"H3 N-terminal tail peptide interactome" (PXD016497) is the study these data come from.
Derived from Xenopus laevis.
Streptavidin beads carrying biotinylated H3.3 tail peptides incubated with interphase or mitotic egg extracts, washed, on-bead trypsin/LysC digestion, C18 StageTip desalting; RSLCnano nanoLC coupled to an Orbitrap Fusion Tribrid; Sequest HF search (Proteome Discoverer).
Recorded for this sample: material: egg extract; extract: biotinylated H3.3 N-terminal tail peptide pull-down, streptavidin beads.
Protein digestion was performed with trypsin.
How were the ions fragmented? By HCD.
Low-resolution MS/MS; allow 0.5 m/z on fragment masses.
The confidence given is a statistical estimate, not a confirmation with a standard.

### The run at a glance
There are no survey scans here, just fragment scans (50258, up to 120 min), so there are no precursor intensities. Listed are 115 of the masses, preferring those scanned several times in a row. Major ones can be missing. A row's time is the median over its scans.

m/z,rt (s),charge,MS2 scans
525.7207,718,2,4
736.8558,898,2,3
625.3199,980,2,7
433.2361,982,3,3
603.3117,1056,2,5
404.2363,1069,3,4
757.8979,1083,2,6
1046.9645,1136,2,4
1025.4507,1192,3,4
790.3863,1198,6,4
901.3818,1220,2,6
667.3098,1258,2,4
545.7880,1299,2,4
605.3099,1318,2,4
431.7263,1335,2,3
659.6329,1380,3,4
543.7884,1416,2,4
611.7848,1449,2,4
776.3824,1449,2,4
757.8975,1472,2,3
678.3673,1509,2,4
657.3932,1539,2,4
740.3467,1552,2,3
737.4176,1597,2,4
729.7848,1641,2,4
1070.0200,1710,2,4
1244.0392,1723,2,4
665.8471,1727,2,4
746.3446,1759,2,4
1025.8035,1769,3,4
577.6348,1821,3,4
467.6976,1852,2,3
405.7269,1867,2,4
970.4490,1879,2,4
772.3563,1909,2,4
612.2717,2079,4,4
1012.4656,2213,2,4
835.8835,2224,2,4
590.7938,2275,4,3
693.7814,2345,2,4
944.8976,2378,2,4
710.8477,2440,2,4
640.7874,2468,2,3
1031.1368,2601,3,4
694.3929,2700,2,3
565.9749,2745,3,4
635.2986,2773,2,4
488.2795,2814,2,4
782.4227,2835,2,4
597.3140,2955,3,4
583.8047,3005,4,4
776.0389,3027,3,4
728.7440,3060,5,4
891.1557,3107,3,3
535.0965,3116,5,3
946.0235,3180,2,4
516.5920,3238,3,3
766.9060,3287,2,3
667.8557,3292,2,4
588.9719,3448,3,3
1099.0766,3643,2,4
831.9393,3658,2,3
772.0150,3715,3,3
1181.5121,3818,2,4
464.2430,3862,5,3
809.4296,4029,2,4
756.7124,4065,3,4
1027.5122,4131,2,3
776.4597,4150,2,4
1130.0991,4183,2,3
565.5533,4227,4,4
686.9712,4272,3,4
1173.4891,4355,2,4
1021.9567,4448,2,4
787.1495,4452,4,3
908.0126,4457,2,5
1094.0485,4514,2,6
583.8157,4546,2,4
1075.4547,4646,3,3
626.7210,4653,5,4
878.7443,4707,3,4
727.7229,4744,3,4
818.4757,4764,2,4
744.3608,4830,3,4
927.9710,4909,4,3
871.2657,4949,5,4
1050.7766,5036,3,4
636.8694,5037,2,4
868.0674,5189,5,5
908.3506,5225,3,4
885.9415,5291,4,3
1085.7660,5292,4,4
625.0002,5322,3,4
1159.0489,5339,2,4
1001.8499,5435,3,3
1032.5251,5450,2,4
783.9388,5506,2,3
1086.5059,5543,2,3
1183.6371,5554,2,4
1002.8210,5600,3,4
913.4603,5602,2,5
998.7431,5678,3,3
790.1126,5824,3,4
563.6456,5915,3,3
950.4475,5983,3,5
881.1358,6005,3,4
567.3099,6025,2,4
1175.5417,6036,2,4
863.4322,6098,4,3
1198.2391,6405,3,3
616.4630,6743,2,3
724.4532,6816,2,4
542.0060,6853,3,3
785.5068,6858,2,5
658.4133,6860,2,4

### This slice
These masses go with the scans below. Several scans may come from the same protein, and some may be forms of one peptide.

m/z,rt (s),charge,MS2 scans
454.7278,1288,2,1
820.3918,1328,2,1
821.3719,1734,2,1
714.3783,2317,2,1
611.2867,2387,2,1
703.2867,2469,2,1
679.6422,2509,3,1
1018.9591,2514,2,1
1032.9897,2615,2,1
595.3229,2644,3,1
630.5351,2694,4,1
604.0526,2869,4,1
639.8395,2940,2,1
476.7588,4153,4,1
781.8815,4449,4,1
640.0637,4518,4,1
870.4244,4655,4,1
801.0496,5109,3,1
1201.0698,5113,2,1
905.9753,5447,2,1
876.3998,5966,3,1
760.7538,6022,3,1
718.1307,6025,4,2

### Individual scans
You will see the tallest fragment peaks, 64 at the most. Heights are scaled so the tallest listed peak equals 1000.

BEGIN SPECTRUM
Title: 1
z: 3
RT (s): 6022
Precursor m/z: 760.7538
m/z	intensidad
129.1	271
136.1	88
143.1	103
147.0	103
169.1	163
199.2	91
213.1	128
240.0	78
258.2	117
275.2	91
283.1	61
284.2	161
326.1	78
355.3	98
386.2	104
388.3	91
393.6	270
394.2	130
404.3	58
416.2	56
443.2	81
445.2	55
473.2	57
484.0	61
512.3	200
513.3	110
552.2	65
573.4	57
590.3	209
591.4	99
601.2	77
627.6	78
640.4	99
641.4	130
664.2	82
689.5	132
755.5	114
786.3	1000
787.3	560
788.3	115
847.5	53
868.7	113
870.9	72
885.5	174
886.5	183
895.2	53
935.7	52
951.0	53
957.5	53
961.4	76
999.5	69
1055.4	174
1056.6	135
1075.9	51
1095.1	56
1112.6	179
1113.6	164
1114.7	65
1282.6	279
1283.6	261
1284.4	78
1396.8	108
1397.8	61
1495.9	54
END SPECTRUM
Peak labels: 147.0 y1 +K | 275.2 y2 +Q | 404.3 y3 +E | 590.3 y5 +SV | 786.3 y7 +PV | 885.5 y8 +V | 443.2 y8^2 | 1055.4 y10 +GI | 601.2 b5 | 755.5 b7 +PG | 1112.6 b10 +LED | 1282.6 b12 +LG | 386.2 y3-18 | 355.3 b3-18 | 258.2 b2-18 or y2-17 | 689.5 y6 or b13-18^2 | 591.4 y5 iso1 | 787.3 y7 iso1 | 1056.6 y10 iso1
Peptide matches: {"KFPDLPGLEDLGIVPVSVEQK": "99%"}

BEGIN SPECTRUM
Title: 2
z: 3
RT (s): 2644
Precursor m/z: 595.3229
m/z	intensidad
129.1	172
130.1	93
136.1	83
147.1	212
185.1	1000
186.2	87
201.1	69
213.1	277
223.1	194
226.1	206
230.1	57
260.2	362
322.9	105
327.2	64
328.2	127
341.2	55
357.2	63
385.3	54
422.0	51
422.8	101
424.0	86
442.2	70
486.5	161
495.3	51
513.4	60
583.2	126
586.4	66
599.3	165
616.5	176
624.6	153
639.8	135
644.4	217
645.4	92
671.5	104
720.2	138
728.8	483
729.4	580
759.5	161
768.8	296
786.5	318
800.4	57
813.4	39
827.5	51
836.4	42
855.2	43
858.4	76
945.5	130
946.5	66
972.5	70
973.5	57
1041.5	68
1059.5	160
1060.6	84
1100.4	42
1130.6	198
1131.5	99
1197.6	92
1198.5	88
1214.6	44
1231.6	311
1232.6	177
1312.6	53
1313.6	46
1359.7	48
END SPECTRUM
Peak labels: 147.1 y1 +K | 260.2 y2 +I | 644.4 y5 +LRD | 322.9 y5^2 | 759.5 y6 +D | 858.4 y7 +V | 945.5 y8 +S | 1059.5 y9 +N | 1130.6 y10 +A | 1231.6 y11 +T | 616.5 y11^2 | 1359.7 y12 +Q | 728.8 y13^2 +P | 486.5 y13^3 | 786.5 y14^2 +D | 213.1 b2 +VI | 328.2 b3 +D | 129.1 y1-18 | 357.2 y3-18 | 1041.5 y9-18 | 1214.6 y11-17 | 671.5 y12-18^2 | 185.1 a2 | 645.4 y5 iso1 | 946.5 y8 iso1 | 1060.6 y9 iso1 | 1131.5 y10 iso1 | 1232.6 y11 iso1
Peptide matches: {"VIDPQTANSVDLRDIK": "99%"}

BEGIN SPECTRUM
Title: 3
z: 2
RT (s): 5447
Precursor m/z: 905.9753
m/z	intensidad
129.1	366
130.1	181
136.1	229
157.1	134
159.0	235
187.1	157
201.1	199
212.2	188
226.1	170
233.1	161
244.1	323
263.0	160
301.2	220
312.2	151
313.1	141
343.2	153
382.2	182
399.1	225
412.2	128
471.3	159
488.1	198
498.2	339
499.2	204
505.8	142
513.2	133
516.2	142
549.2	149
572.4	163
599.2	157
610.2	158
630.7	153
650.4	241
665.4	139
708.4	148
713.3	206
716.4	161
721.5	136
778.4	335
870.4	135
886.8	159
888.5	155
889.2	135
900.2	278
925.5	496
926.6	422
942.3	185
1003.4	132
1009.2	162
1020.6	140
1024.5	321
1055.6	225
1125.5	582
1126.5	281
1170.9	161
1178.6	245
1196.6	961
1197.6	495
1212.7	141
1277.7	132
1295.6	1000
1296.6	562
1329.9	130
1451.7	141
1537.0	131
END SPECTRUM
Peak labels: 549.2 y5 | 650.4 y6 +T | 721.5 y7 +A | 778.4 y8 +G | 925.5 y9 +F | 1024.5 y10 +V | 513.2 y10^2 | 1125.5 y11 +T | 1196.6 y12 +A | 1295.6 y13 +V | 1451.7 y15 +GV | 159.0 b2 +SA | 516.2 b6 | 157.1 y1-18 | 1277.7 y13-18 | 343.2 b4-17 | 399.1 b5-18 | 498.2 b6-18 | 488.1 a6 | 1126.5 y11 iso1 | 1197.6 y12 iso1 | 1296.6 y13 iso1
Peptide matches: {"SANSGVVATVFGATGFLGR": "99%"}

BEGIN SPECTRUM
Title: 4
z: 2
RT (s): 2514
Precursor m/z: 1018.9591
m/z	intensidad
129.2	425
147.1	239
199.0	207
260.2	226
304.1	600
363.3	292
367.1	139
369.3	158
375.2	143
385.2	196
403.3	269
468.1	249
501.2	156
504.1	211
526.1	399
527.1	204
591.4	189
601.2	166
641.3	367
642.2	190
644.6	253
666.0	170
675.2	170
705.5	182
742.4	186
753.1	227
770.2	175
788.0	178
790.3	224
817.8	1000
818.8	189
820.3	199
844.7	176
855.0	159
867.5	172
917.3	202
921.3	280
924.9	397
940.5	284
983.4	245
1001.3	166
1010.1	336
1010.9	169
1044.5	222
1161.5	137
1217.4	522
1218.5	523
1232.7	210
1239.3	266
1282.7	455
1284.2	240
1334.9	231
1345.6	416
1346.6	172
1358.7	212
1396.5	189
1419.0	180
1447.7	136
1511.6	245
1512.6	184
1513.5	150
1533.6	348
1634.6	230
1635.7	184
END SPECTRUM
Peak labels: 147.1 y1 +K | 260.2 y2 +L | 363.3 y3 +C | 526.1 y4 +Y | 641.3 y5 +D | 770.2 y6 +E | 917.3 y7 +F | 1217.4 y10 +GNE | 1345.6 y11 +K | 1533.6 y13 +ST | 1634.6 y14 +T | 817.8 y14^2 | 867.5 y15^2 +V | 924.9 y16^2 +D | 304.1 b3 +TSD | 403.3 b4 +V | 504.1 b5 +T | 591.4 b6 +S | 820.3 b8 +TK | 1396.5 b13 | 1511.6 b14 +D | 129.2 y1-18 | 385.2 b4-18 | 375.2 a4 | 1010.1 parent-18^2 | 642.2 y5 iso1 | 1346.6 y11 iso1 | 1512.6 b14 iso1 | 1635.7 y14 iso1
Peptide matches: {"TSDVTSTKGNEFEDYCLK": "99%"}

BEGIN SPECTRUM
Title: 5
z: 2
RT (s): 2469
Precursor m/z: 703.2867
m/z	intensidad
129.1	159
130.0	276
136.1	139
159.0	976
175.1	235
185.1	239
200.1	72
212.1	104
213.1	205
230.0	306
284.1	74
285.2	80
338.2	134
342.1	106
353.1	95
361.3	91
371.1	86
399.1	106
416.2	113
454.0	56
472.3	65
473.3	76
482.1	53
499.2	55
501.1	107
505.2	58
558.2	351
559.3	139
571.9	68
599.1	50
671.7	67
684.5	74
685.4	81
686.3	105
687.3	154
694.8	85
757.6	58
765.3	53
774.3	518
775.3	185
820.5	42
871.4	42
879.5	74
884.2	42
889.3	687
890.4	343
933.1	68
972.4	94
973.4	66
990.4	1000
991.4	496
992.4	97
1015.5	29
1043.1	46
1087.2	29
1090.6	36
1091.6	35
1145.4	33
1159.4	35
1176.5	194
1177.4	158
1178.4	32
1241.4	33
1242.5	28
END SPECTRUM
Peak labels: 175.1 y1 +R | 338.2 y2 +Y | 501.1 y3 +Y | 558.2 y4 +G | 687.3 y5 +E | 774.3 y6 +S | 889.3 y7 +D | 990.4 y8 +T | 1176.5 y9 +W | 230.0 b2 +DN | 416.2 b3 +W | 871.4 y7-18 | 972.4 y8-18 | 1159.4 y9-17 | 212.1 b2-18 | 213.1 b2-17 | 399.1 b3-17 | 499.2 b4-18 | 136.1 immonium Y | 159.0 immonium W | 559.3 y4 iso1 | 775.3 y6 iso1 | 890.4 y7 iso1 | 991.4 y8 iso1 | 1177.4 y9 iso1
Peptide matches: {"DNWTDSEGYYR": "99%"}

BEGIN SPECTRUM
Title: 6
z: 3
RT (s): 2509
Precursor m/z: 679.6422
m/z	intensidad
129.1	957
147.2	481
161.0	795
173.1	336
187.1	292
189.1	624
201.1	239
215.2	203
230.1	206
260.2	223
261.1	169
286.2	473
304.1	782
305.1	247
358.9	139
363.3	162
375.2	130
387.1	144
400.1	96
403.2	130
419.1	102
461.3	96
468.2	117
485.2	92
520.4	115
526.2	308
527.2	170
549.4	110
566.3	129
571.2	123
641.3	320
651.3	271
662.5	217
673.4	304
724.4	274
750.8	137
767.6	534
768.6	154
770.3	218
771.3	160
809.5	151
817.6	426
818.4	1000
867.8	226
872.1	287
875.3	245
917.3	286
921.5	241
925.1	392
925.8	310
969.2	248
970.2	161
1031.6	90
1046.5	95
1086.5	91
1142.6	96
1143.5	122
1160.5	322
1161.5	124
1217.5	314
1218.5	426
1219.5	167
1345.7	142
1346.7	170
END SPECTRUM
Same neutral mass as scan 4, in a different charge state and at about the same time. Shared peaks include scan 4's y5, y6, y7, y10, y11, y14^2, y15^2 and y16^2.
Peak labels: 147.2 y1 +K | 260.2 y2 +L | 363.3 y3 +C | 526.2 y4 +Y | 641.3 y5 +D | 770.3 y6 +E | 917.3 y7 +F | 1046.5 y8 +E | 1160.5 y9 +N | 1217.5 y10 +G | 1345.7 y11 +K | 673.4 y11^2 | 767.6 y13^2 +ST | 817.6 y14^2 +T | 867.8 y15^2 +V | 925.1 y16^2 +D | 189.1 b2 +TS | 304.1 b3 +D | 403.2 b4 +V | 129.1 y1-18 | 286.2 b3-18 | 161.0 a2 | 375.2 a4 | 1161.5 y9 iso1
Peptide matches: {"TSDVTSTKGNEFEDYCLK": "99%"}

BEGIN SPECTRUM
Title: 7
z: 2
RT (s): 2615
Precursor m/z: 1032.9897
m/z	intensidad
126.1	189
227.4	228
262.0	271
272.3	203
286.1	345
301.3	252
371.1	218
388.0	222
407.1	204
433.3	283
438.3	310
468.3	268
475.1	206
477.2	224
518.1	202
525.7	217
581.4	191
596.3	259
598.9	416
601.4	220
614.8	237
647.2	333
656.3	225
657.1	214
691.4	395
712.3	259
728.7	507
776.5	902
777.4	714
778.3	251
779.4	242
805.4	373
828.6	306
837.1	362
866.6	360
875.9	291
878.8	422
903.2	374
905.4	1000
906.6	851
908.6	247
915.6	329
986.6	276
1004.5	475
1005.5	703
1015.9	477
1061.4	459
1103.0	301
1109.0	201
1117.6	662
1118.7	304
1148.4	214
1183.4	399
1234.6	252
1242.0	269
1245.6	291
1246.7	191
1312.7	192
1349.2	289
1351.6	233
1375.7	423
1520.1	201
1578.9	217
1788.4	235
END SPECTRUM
Peak labels: 301.3 y3 +GPK | 438.3 y4 +H | 776.5 y8 | 905.4 y9 +E | 1004.5 y10 +V | 1117.6 y11 +L | 1245.6 y12 +Q | 433.3 b4 | 691.4 b6 +EE | 1061.4 b9 +EQL | 986.6 y10-18 | 286.1 b3-18 | 1118.7 y11 iso1 | 1246.7 y12 iso1
Peptide matches: {"DTSEEEEQLVEPVAAHGPK": "99%"}

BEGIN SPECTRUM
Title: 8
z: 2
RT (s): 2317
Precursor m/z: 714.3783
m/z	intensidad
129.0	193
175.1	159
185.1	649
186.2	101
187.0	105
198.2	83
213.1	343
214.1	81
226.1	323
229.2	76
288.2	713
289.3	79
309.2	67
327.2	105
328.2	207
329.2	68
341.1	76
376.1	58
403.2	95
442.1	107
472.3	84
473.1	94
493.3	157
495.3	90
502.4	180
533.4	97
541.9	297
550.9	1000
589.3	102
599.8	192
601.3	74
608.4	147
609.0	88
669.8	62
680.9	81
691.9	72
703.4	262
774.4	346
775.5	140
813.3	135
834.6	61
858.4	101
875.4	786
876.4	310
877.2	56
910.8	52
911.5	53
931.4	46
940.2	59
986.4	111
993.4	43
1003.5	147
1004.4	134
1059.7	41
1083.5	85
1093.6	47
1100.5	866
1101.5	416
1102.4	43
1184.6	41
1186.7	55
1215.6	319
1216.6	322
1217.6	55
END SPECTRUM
Against scan 2, the neutral mass is about 356.20 Da lighter. Shared peaks include that scan's b2 and b3. Moved by the same mass: scan 2's y5 to 288.2 (y2 here), y6 to 403.2 (y3 here), y7 to 502.4 (y4 here), y8 to 589.3 (y5 here), y9 to 703.4 (y6 here).
Peak labels: 175.1 y1 +R | 288.2 y2 +L | 403.2 y3 +D | 502.4 y4 +V | 589.3 y5 +S | 703.4 y6 +N | 774.4 y7 +A | 875.4 y8 +T | 1003.5 y9 +Q | 1100.5 y10 +P | 550.9 y10^2 | 1215.6 y11 +D | 608.4 y11^2 | 213.1 b2 +VI | 328.2 b3 +D | 858.4 y8-17 | 986.4 y9-17 | 493.3 y9-18^2 | 1083.5 y10-17 | 541.9 y10-18^2 | 185.1 a2 | 775.5 y7 iso1 | 876.4 y8 iso1 | 1101.5 y10 iso1
Peptide matches: {"VIDPQTANSVDLR": "99%"}

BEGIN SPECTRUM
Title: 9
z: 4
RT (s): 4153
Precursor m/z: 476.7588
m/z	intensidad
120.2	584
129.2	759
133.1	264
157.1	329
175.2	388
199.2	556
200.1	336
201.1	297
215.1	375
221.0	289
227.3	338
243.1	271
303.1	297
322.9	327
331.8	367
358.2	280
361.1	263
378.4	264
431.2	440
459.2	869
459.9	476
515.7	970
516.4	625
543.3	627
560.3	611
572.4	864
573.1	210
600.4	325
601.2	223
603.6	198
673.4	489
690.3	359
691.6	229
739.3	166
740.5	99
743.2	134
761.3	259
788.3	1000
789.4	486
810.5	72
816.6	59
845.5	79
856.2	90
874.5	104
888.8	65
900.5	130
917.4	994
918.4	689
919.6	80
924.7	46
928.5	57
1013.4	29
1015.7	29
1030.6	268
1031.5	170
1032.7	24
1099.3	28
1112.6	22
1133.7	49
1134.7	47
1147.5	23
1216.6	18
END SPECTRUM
Peak labels: 175.2 y1 +R | 303.1 y2 +Q | 431.2 y3 +K | 560.3 y4 +E | 673.4 y5 +L | 788.3 y6 +D | 917.4 y7 +E | 459.2 y7^2 | 1030.6 y8 +L | 515.7 y8^2 | 572.4 y9^2 +L | 739.3 y12^2 +DFA | 215.1 b4^2 | 543.3 b5 +D | 690.3 b6 +F | 761.3 b7 +A | 874.5 b8 +L | 900.5 y7-17 | 157.1 y1-18 or b3^2 | 120.2 immonium F | 789.4 y6 iso1 | 918.4 y7 iso1 | 1031.5 y8 iso1
Peptide matches: {"AKLDDFALLEDLEKQR": "99%"}

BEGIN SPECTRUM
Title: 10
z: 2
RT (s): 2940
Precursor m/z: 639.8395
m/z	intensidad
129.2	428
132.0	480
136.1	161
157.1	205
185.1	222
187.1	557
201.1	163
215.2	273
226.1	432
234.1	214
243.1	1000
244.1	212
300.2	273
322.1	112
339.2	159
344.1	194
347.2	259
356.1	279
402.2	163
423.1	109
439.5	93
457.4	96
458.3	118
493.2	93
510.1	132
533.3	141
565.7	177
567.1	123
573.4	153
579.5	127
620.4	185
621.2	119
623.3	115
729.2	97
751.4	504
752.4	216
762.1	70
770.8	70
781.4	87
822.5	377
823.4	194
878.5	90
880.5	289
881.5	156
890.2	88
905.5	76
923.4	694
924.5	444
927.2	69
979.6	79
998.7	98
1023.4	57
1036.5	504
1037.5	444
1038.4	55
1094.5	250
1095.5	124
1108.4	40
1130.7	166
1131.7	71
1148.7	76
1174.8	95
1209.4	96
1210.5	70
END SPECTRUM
Peak labels: 234.1 y2 +SK | 347.2 y3 +L | 533.3 y5 +SV | 620.4 y6 +S | 751.4 y7 +M | 822.5 y8 +A | 923.4 y9 +T | 1036.5 y10 +L | 243.1 b2 +NQ | 356.1 b3 +L | 129.2 y1-18 | 905.5 y9-18 | 226.1 b2-17 | 339.2 b3-17 | 510.1 b5-18 | 729.2 b7-17 | 752.4 y7 iso1 | 823.4 y8 iso1 | 924.5 y9 iso1
Peptide matches: {"NQLTAMSSVLSK": "99%"}

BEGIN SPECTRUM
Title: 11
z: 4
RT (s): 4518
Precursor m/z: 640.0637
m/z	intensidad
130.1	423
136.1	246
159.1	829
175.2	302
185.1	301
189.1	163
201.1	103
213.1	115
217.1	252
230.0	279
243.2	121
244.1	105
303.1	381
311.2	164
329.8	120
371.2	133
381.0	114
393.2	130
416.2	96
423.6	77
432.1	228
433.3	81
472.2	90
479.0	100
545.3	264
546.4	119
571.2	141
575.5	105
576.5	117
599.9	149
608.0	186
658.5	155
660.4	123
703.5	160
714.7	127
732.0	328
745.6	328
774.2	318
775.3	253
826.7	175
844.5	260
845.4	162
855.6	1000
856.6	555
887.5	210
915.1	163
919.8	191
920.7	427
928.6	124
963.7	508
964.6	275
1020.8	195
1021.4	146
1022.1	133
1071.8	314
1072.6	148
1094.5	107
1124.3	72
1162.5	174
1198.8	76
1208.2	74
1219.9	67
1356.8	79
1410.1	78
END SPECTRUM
Relative to scan 5, the neutral mass is about 1151.67 Da heavier. The peaks in common include scan 5's b2, b3 and y1.
Peak labels: 175.2 y1 +R | 303.1 y2 +K | 432.1 y3 +E | 545.3 y4 +L | 658.5 y5 +I | 329.8 y5^2 | 844.5 y7 +GE | 745.6 y12^2 | 855.6 y14^2 +GY | 919.8 y15^2 +E | 963.7 y16^2 +S | 1020.8 y17^2 +D | 714.7 y18^3 +T | 230.0 b2 +DN | 416.2 b3 +W | 213.1 b2-17 | 1071.8 y18^2 or y9 | 136.1 immonium Y | 159.1 immonium W | 433.3 y3 iso1 | 546.4 y4 iso1 | 845.4 y7 iso1
Peptide matches: {"DNWTDSEGYYRVNIGEILEKR": "99%"}

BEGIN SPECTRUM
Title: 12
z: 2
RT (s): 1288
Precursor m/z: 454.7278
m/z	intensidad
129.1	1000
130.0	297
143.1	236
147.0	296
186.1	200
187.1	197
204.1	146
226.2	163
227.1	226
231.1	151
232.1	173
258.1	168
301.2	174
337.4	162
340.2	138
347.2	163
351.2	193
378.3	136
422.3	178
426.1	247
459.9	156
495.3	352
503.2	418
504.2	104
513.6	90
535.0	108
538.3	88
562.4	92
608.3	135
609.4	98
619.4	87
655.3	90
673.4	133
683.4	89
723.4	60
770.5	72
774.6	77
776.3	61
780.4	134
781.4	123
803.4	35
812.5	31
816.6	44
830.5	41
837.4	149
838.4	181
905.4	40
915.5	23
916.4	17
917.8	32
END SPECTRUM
Peak labels: 147.0 y1 +K | 204.1 y2 +G | 351.2 y3 +F | 495.3 y5 +GS | 608.3 y6 +L | 723.4 y7 +D | 780.4 y8 +G | 837.4 y9 +G | 129.1 b2 +AG | 186.1 b3 +G | 301.2 b4 +D
Peptide matches: {"AGGDLGSFGK": "99%"}

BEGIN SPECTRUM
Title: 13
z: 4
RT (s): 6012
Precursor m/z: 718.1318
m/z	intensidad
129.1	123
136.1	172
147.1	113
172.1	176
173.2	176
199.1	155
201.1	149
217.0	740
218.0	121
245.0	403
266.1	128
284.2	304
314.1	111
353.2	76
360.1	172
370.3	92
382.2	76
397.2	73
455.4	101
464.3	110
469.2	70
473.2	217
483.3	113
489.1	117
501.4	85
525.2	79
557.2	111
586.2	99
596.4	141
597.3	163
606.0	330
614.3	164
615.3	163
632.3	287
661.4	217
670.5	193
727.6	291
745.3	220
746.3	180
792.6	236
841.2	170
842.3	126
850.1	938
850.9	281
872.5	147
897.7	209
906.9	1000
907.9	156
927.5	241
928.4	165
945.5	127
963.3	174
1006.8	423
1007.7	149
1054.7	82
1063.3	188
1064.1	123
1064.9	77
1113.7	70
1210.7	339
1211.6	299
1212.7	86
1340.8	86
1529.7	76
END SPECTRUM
Peak labels: 147.1 y1 +K | 284.2 y2 +H | 397.2 y3 +L | 199.1 y3^2 | 615.3 y5 +FA | 872.5 y7 +KE | 1113.7 y9 +QL | 1210.7 y10 +P | 606.0 y10^2 | 670.5 y11^2 +E | 792.6 y13^2 +ED | 850.1 y14^2 +D | 906.9 y15^2 +L | 963.3 y16^2 +L | 1006.8 y17^2 +S | 245.0 b2 +MI | 632.3 b7 | 745.3 b8 +I | 945.5 b10 +LS | 473.2 b10^2 | 129.1 y1-18 | 266.1 y2-18 | 597.3 y5-18 | 614.3 b7-18 | 927.5 b10-18 | 217.0 a2 | 557.2 b6-18 or y9^2 | 1054.7 b20-18^2 or y18-17^2 | 1063.3 y18^2 or b20^2 | 928.4 b10-18 iso1 | 1211.6 y10 iso1
Peptide matches: {"MITSAAGILSLLDEDEPQLKEFALHK": "99%"}

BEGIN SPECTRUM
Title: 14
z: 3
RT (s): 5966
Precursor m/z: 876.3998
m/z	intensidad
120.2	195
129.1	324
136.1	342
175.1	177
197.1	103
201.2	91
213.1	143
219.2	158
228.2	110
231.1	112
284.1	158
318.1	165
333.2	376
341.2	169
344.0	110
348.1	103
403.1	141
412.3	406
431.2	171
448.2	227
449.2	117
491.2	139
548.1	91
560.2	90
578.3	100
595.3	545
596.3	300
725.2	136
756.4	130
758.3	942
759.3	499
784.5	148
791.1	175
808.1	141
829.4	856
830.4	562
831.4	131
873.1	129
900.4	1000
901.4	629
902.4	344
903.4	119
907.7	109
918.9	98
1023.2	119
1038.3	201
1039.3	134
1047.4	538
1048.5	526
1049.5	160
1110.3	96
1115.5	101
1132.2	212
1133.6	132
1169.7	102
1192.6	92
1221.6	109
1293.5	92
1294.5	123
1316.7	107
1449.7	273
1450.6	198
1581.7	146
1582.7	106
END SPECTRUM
Peak labels: 175.1 y1 +R | 333.2 y3 +SA | 448.2 y4 +D | 595.3 y5 +F | 758.3 y6 +Y | 829.4 y7 +A | 900.4 y8 +A | 1047.4 y9 +F | 1293.5 y11 +DM | 228.2 b2 +KV | 341.2 b3 +L | 412.3 b4 +A | 1449.7 b13 | 725.2 b13^2 | 791.1 b14^2 +M | 431.2 y4-17 | 491.2 b5-18 | 1115.5 b10-17 | 136.1 immonium Y | 759.3 y6 iso1 | 830.4 y7 iso1 | 901.4 y8 iso1 | 1450.6 b13 iso1
Peptide matches: {"KVLAPDMFTESDDMFAAYFDSAR": "99%"}

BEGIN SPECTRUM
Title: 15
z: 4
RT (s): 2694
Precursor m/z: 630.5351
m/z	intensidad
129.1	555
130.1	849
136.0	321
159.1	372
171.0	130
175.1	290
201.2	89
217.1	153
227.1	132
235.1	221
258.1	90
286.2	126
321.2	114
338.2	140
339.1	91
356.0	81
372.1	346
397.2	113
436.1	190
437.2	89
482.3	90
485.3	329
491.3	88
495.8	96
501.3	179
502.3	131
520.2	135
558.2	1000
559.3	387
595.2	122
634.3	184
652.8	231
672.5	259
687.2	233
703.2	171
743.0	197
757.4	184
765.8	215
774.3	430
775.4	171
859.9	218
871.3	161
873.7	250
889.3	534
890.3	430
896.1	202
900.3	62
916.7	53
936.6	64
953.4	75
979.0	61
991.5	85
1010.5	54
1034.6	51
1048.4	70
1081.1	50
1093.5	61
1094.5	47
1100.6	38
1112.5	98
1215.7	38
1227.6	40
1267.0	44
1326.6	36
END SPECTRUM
Relative to scan 5, this peptide measures about 1113.55 Da heavier. Shared peaks include scan 5's y1, y2, y3, y4, y5, y6 and y7.
Peak labels: 175.1 y1 +R | 338.2 y2 +Y | 501.3 y3 +Y | 558.2 y4 +G | 687.2 y5 +E | 774.3 y6 +S | 889.3 y7 +D | 495.8 y8^2 +T | 703.2 y11^2 +DNW | 520.2 b4 | 634.3 b5 +N | 672.5 b11^2 | 765.8 b12^2 +W | 873.7 b14^2 +TD | 916.7 b15^2 +S | 871.3 y7-18 | 991.5 y16-18^2 | 1326.6 b11-17 | 235.1 a2 | 136.0 immonium Y | 159.1 immonium W | 559.3 y4 iso1 | 775.4 y6 iso1
Peptide matches: {"DFKENPNLRDNWTDSEGYYR": "99%"}

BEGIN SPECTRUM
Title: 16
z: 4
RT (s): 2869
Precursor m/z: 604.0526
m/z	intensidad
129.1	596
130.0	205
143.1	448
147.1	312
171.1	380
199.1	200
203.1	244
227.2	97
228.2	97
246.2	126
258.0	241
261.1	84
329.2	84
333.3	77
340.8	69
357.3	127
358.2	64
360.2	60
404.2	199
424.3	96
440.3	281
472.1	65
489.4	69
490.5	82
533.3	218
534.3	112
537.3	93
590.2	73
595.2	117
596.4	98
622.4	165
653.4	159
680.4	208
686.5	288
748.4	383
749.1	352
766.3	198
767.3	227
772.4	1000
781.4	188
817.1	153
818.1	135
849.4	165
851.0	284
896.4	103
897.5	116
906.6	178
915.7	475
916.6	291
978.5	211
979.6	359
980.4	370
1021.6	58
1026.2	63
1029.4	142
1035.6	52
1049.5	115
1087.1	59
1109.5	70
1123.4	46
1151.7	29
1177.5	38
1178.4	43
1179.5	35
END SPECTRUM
Peak labels: 147.1 y1 +K | 246.2 y2 +V | 333.3 y3 +S | 404.2 y4 +A | 533.3 y5 +E | 680.4 y6 +F | 340.8 y6^2 | 781.4 y7 +T | 896.4 y8 +D | 1123.4 y10 +NI | 851.0 y14^2 | 915.7 y15^2 +E | 979.6 y16^2 +K | 653.4 y16^3 | 1029.4 y17^2 +V | 686.5 y17^3 | 748.4 y19^3 +AD | 772.4 y20^3 +A | 171.1 b2 +VA | 817.1 b14^2 | 129.1 y1-18 | 906.6 y15-18^2 | 143.1 a2 | 329.2 a4 | 357.3 b7^2 or b4
Peptide matches: {"VAADVKEYERENIDTFEASVK": "99%"}

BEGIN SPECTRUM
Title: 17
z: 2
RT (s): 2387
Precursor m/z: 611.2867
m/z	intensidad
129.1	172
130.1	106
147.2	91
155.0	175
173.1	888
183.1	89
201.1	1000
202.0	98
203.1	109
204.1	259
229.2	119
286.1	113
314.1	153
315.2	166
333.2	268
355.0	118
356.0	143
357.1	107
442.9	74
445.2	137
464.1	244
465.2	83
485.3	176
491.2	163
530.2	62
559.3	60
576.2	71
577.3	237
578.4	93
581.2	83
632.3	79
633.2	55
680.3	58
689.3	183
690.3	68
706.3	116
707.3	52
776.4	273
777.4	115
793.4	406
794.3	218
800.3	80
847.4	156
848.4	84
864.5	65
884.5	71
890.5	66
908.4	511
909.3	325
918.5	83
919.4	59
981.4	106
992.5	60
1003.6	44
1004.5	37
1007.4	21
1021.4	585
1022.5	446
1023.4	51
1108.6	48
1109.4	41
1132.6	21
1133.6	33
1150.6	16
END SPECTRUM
Peak labels: 147.2 y1 +K | 204.1 y2 +G | 333.2 y3 +E | 464.1 y4 +M | 577.3 y5 +L | 706.3 y6 +E | 793.4 y7 +S | 908.4 y8 +D | 1021.4 y9 +L | 1150.6 y10 +E | 576.2 y10^2 | 201.1 b2 +AE | 314.1 b3 +L | 129.1 y1-18 | 315.2 y3-18 | 559.3 y5-18 | 689.3 y6-17 | 776.4 y7-17 | 890.5 y8-18 | 1003.6 y9-18 | 1132.6 y10-18 | 1133.6 y10-17 | 183.1 b2-18 | 173.1 a2 | 286.1 a3 | 465.2 y4 iso1 | 578.4 y5 iso1 | 690.3 y6-17 iso1 | 707.3 y6 iso1 | 777.4 y7-17 iso1 | 794.3 y7 iso1 | 909.3 y8 iso1 | 1022.5 y9 iso1
Peptide matches: {"AELDSELMEGK": "99%"}

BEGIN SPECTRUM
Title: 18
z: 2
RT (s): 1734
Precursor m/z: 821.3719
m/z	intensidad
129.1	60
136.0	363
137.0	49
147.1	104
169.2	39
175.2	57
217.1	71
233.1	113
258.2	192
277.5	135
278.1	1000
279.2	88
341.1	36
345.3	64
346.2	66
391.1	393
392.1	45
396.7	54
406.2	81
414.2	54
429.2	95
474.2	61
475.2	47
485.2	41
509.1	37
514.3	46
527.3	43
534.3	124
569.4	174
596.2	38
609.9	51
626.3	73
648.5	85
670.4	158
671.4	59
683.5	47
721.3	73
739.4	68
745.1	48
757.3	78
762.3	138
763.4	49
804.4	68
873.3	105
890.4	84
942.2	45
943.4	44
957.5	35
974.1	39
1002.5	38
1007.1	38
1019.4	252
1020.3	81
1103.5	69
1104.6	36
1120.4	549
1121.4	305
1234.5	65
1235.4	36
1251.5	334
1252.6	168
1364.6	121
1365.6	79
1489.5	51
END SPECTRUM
Peak labels: 147.1 y1 +K | 406.2 y3 +MQ | 534.3 y5 +GA | 648.5 y6 +N | 762.3 y7 +N | 890.4 y8 +Q | 1019.4 y9 +E | 1120.4 y10 +T | 1251.5 y11 +M | 626.3 y11^2 | 1364.6 y12 +L | 278.1 b2 +YN | 391.1 b3 +L | 129.1 y1-18 | 258.2 y2-17 | 873.3 y8-17 | 1103.5 y10-17 | 1234.5 y11-17 | 392.1 b3 iso1 | 763.4 y7 iso1 | 1020.3 y9 iso1 | 1104.6 y10-17 iso1 | 1121.4 y10 iso1 | 1235.4 y11-17 iso1 | 1252.6 y11 iso1 | 1365.6 y12 iso1
Peptide matches: {"YNLMTEQNNGAMQK": "99%"}

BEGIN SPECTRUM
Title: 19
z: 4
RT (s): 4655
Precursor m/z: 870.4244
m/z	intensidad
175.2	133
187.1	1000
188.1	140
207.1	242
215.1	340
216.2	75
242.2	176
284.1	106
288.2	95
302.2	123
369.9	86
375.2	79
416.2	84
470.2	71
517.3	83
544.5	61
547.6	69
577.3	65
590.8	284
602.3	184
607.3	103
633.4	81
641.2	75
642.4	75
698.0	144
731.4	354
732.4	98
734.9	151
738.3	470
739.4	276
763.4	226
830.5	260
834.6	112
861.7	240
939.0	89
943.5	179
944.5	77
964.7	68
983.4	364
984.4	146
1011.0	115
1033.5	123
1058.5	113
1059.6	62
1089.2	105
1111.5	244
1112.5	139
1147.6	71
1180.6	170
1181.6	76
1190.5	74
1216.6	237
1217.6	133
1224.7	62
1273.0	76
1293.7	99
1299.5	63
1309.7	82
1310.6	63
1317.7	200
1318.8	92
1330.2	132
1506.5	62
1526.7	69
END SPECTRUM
Peak labels: 175.2 y1 +R | 288.2 y2 +I | 641.2 y5 +SEH | 738.3 y6 +P | 369.9 y6^2 | 983.4 y8 +NM | 1111.5 y9 +Q | 1224.7 y10 +L | 734.9 y12^2 +PF | 763.4 y13^2 +G | 861.7 y15^2 +PV | 731.4 y19^3 | 1147.6 y20^2 +T | 1273.0 y22^2 +YS | 215.1 b2 +TL | 302.2 b3 +S | 284.1 b3-18 | 187.1 a2 | 739.4 y6 iso1 | 984.4 y8 iso1 | 1112.5 y9 iso1
Peptide matches: {"TLSFGSDLNYSTREDAPVGPFLQNMPSEHIR": "99%"}

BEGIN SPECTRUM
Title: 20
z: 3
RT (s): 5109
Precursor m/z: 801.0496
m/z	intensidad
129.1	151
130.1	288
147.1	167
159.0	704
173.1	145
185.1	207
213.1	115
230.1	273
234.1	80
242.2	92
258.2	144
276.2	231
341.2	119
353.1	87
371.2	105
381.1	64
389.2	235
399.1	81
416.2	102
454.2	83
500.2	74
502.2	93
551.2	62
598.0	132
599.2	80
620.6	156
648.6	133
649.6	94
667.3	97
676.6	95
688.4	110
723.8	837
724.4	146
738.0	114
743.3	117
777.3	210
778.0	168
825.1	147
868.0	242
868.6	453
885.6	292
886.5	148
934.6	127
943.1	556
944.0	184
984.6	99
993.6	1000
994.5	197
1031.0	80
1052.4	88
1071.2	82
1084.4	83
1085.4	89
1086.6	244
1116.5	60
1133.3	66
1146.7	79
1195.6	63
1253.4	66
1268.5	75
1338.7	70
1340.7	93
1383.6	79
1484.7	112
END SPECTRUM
Against scan 11, this peptide measures about 156.10 Da lighter. Recurring here: that scan's b2 and b3. Moved by the same mass: scan 11's y2 to 147.1 (y1 here), y3 to 276.2 (y2 here), y4 to 389.2 (y3 here), y5 to 502.2 (y4 here), y7 to 688.4 (y6 here).
Peak labels: 147.1 y1 +K | 276.2 y2 +E | 389.2 y3 +L | 502.2 y4 +I | 688.4 y6 +GE | 667.3 y11^2 | 777.3 y13^2 +GY | 885.6 y15^2 +SE | 943.1 y16^2 +D | 993.6 y17^2 +T | 1086.6 y18^2 +W | 230.1 b2 +DN | 416.2 b3 +W | 129.1 y1-18 | 130.1 y1-17 | 258.2 y2-18 | 371.2 y3-18 | 984.6 y17-18^2 | 213.1 b2-17 | 399.1 b3-17 | 500.2 b4-17 | 159.0 immonium W
Peptide matches: {"DNWTDSEGYYRVNIGEILEK": "99%"}

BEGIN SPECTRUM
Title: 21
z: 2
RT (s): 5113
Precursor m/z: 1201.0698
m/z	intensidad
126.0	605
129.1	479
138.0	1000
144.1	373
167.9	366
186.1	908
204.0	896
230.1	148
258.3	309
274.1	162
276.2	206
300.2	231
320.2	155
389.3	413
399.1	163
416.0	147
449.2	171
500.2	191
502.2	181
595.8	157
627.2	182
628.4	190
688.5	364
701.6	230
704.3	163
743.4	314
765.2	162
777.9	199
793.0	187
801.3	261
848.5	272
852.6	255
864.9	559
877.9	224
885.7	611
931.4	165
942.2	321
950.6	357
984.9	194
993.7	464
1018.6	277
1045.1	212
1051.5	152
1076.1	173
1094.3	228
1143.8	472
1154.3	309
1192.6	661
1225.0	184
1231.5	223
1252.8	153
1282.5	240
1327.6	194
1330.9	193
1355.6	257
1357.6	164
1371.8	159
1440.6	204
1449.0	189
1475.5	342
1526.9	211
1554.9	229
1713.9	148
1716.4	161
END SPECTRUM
The same neutral mass as scan 20, in a different charge state and at about the same time. Recurring here: scan 20's b2, y2, y3, y4, y6, y15^2 and y17^2.
Peak labels: 276.2 y2 +EK | 389.3 y3 +L | 502.2 y4 +I | 688.5 y6 +GE | 777.9 y13^2 | 885.7 y15^2 +SE | 993.7 y17^2 +TD | 1143.8 y19^2 +NW | 230.1 b2 +DN | 848.5 b7 | 1231.5 b10 +GYY | 1713.9 b14 | 950.6 b16^2 +GE | 129.1 y1-18 | 258.3 y2-18 | 399.1 b3-17 | 500.2 b4-17 | 1051.5 b9-17 | 801.3 y7 or b13^2
Peptide matches: {"DNWTDSEGYYRVNIGEILEK": "99%"}

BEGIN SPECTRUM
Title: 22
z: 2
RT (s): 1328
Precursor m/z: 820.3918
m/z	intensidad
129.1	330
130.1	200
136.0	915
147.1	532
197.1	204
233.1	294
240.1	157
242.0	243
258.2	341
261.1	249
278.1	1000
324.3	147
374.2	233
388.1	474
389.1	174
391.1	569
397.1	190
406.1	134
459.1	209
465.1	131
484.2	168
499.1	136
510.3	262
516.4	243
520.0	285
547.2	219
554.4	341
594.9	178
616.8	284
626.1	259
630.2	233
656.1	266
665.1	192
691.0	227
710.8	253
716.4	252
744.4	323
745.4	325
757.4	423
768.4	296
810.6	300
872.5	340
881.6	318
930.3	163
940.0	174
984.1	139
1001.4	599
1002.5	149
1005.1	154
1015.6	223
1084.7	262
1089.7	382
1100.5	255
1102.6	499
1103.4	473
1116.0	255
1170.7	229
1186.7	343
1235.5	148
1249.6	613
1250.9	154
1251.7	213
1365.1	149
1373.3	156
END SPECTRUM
Peak labels: 147.1 y1 +K | 388.1 y3 +IQ | 516.4 y5 +GA | 744.4 y7 +NN | 872.5 y8 +Q | 1001.4 y9 +E | 1102.6 y10 +T | 1249.6 y11 +M[+15.9949] | 278.1 b2 +YN | 391.1 b3 +L | 768.4 b6 +M[+15.9949]TE | 129.1 y1-18 | 258.2 y2-17 | 261.1 b2-17 | 374.2 b3-17 | 1235.5 b11-17 | 510.3 a4 | 389.1 y3 iso1 | 1002.5 y9 iso1
Peptide matches: {"YNLM[+15.9949]TEQNNGAIQK": "99%"}

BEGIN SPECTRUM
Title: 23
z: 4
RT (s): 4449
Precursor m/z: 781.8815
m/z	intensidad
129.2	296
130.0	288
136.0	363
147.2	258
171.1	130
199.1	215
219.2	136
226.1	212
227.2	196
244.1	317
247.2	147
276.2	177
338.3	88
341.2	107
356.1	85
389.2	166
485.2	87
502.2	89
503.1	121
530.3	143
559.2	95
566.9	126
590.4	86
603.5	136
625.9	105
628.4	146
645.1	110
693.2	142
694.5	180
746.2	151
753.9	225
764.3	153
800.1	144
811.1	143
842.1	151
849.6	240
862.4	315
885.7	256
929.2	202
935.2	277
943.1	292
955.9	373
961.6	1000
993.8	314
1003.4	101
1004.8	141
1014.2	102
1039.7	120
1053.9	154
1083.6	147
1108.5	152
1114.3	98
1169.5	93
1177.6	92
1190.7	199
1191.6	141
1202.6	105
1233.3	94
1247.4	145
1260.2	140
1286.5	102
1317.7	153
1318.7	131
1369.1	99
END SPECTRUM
Compared with scan 20, this peptide measures about 723.37 Da heavier. The peaks in common include that scan's y1, y2, y3, y4, y15^2 and y16^2.
Peak labels: 147.2 y1 +K | 276.2 y2 +E | 389.2 y3 +L | 502.2 y4 +I | 842.1 y14^2 | 885.7 y15^2 +S | 943.1 y16^2 +D | 961.6 y24^3 | 244.1 b2 +EN | 341.2 b3 +P | 1369.1 b23^2 | 129.2 y1-18 | 226.1 b2-18 | 993.8 y17^2 or b25^3 | 136.0 immonium Y
Peptide matches: {"ENPNLRDNWTDSEGYYRVNIGEILEK": "90%"}

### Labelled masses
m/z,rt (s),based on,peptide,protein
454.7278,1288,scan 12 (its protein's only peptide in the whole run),AGGDLGSFGK,pin1.L (rests on one peptide)
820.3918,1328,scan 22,YNLM[+15.9949]TEQNNGAIQK,a variant or close relative of prp4k.S
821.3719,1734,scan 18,YNLMTEQNNGAMQK,prp4k.S
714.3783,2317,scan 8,VIDPQTANSVDLR,cct4.L
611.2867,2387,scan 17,AELDSELMEGK,prp4k.S
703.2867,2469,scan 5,DNWTDSEGYYR,prp4k.S
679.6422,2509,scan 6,TSDVTSTKGNEFEDYCLK,ddx6
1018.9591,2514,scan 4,TSDVTSTKGNEFEDYCLK,ddx6
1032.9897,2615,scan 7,DTSEEEEQLVEPVAAHGPK,psmd1.L
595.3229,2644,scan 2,VIDPQTANSVDLRDIK,cct4.L
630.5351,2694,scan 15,DFKENPNLRDNWTDSEGYYR,prp4k.S
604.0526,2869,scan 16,VAADVKEYERENIDTFEASVK,prp4k.S
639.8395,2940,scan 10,NQLTAMSSVLSK,a variant or close relative of eif3a
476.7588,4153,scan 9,AKLDDFALLEDLEKQR,prp4k.S
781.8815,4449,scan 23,ENPNLRDNWTDSEGYYRVNIGEILEK,prp4k.S
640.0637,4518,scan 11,DNWTDSEGYYRVNIGEILEKR,prp4k.S
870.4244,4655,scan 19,TLSFGSDLNYSTREDAPVGPFLQNMPSEHIR,eif3a
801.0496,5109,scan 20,DNWTDSEGYYRVNIGEILEK,prp4k.S
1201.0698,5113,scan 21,DNWTDSEGYYRVNIGEILEK,prp4k.S
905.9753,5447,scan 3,SANSGVVATVFGATGFLGR,"NADH dehydrogenase [ubiquinone] 1 alpha subcomplex subunit 9, mitochondrial (Q7ZXA7)"
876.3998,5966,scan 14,KVLAPDMFTESDDMFAAYFDSAR,a variant or close relative of prp4k.S
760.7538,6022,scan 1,KFPDLPGLEDLGIVPVSVEQK,"NADH dehydrogenase [ubiquinone] 1 alpha subcomplex subunit 9, mitochondrial (Q7ZXA7)"
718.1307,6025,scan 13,MITSAAGILSLLDEDEPQLKEFALHK,psmd1.L

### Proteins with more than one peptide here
- Scans 1 and 3: 2 peptides of NADH dehydrogenase [ubiquinone] 1 alpha subcomplex subunit 9, mitochondrial (MGC64316, Q7ZXA7). These scans cover residues 52-70 and 331-351 of its 380 residues.
- Scans 2 and 8: 2 peptides of T-complex protein 1 subunit delta (cct4.L, Q6GN66). These scans cover residues 194-209 of its 539 residues.
- Scans 5, 9, 11, 14, 15, 16, 17, 18, 20, 21, 22 and 23: 11 peptides of Serine/threonine-protein kinase PRP4 homolog (prp4k.S, Q5XGS7) or of its close relatives.
- Scans 7 and 13: 2 peptides of 26S proteasome non-ATPase regulatory subunit 1 (psmd1.L, Q4V874). These scans cover residues 1-26 and 914-932 of its 951 residues.
- Scans 10 and 19: 2 peptides of Eukaryotic translation initiation factor 3 subunit A (eif3a, A2VD00) or of its close relatives.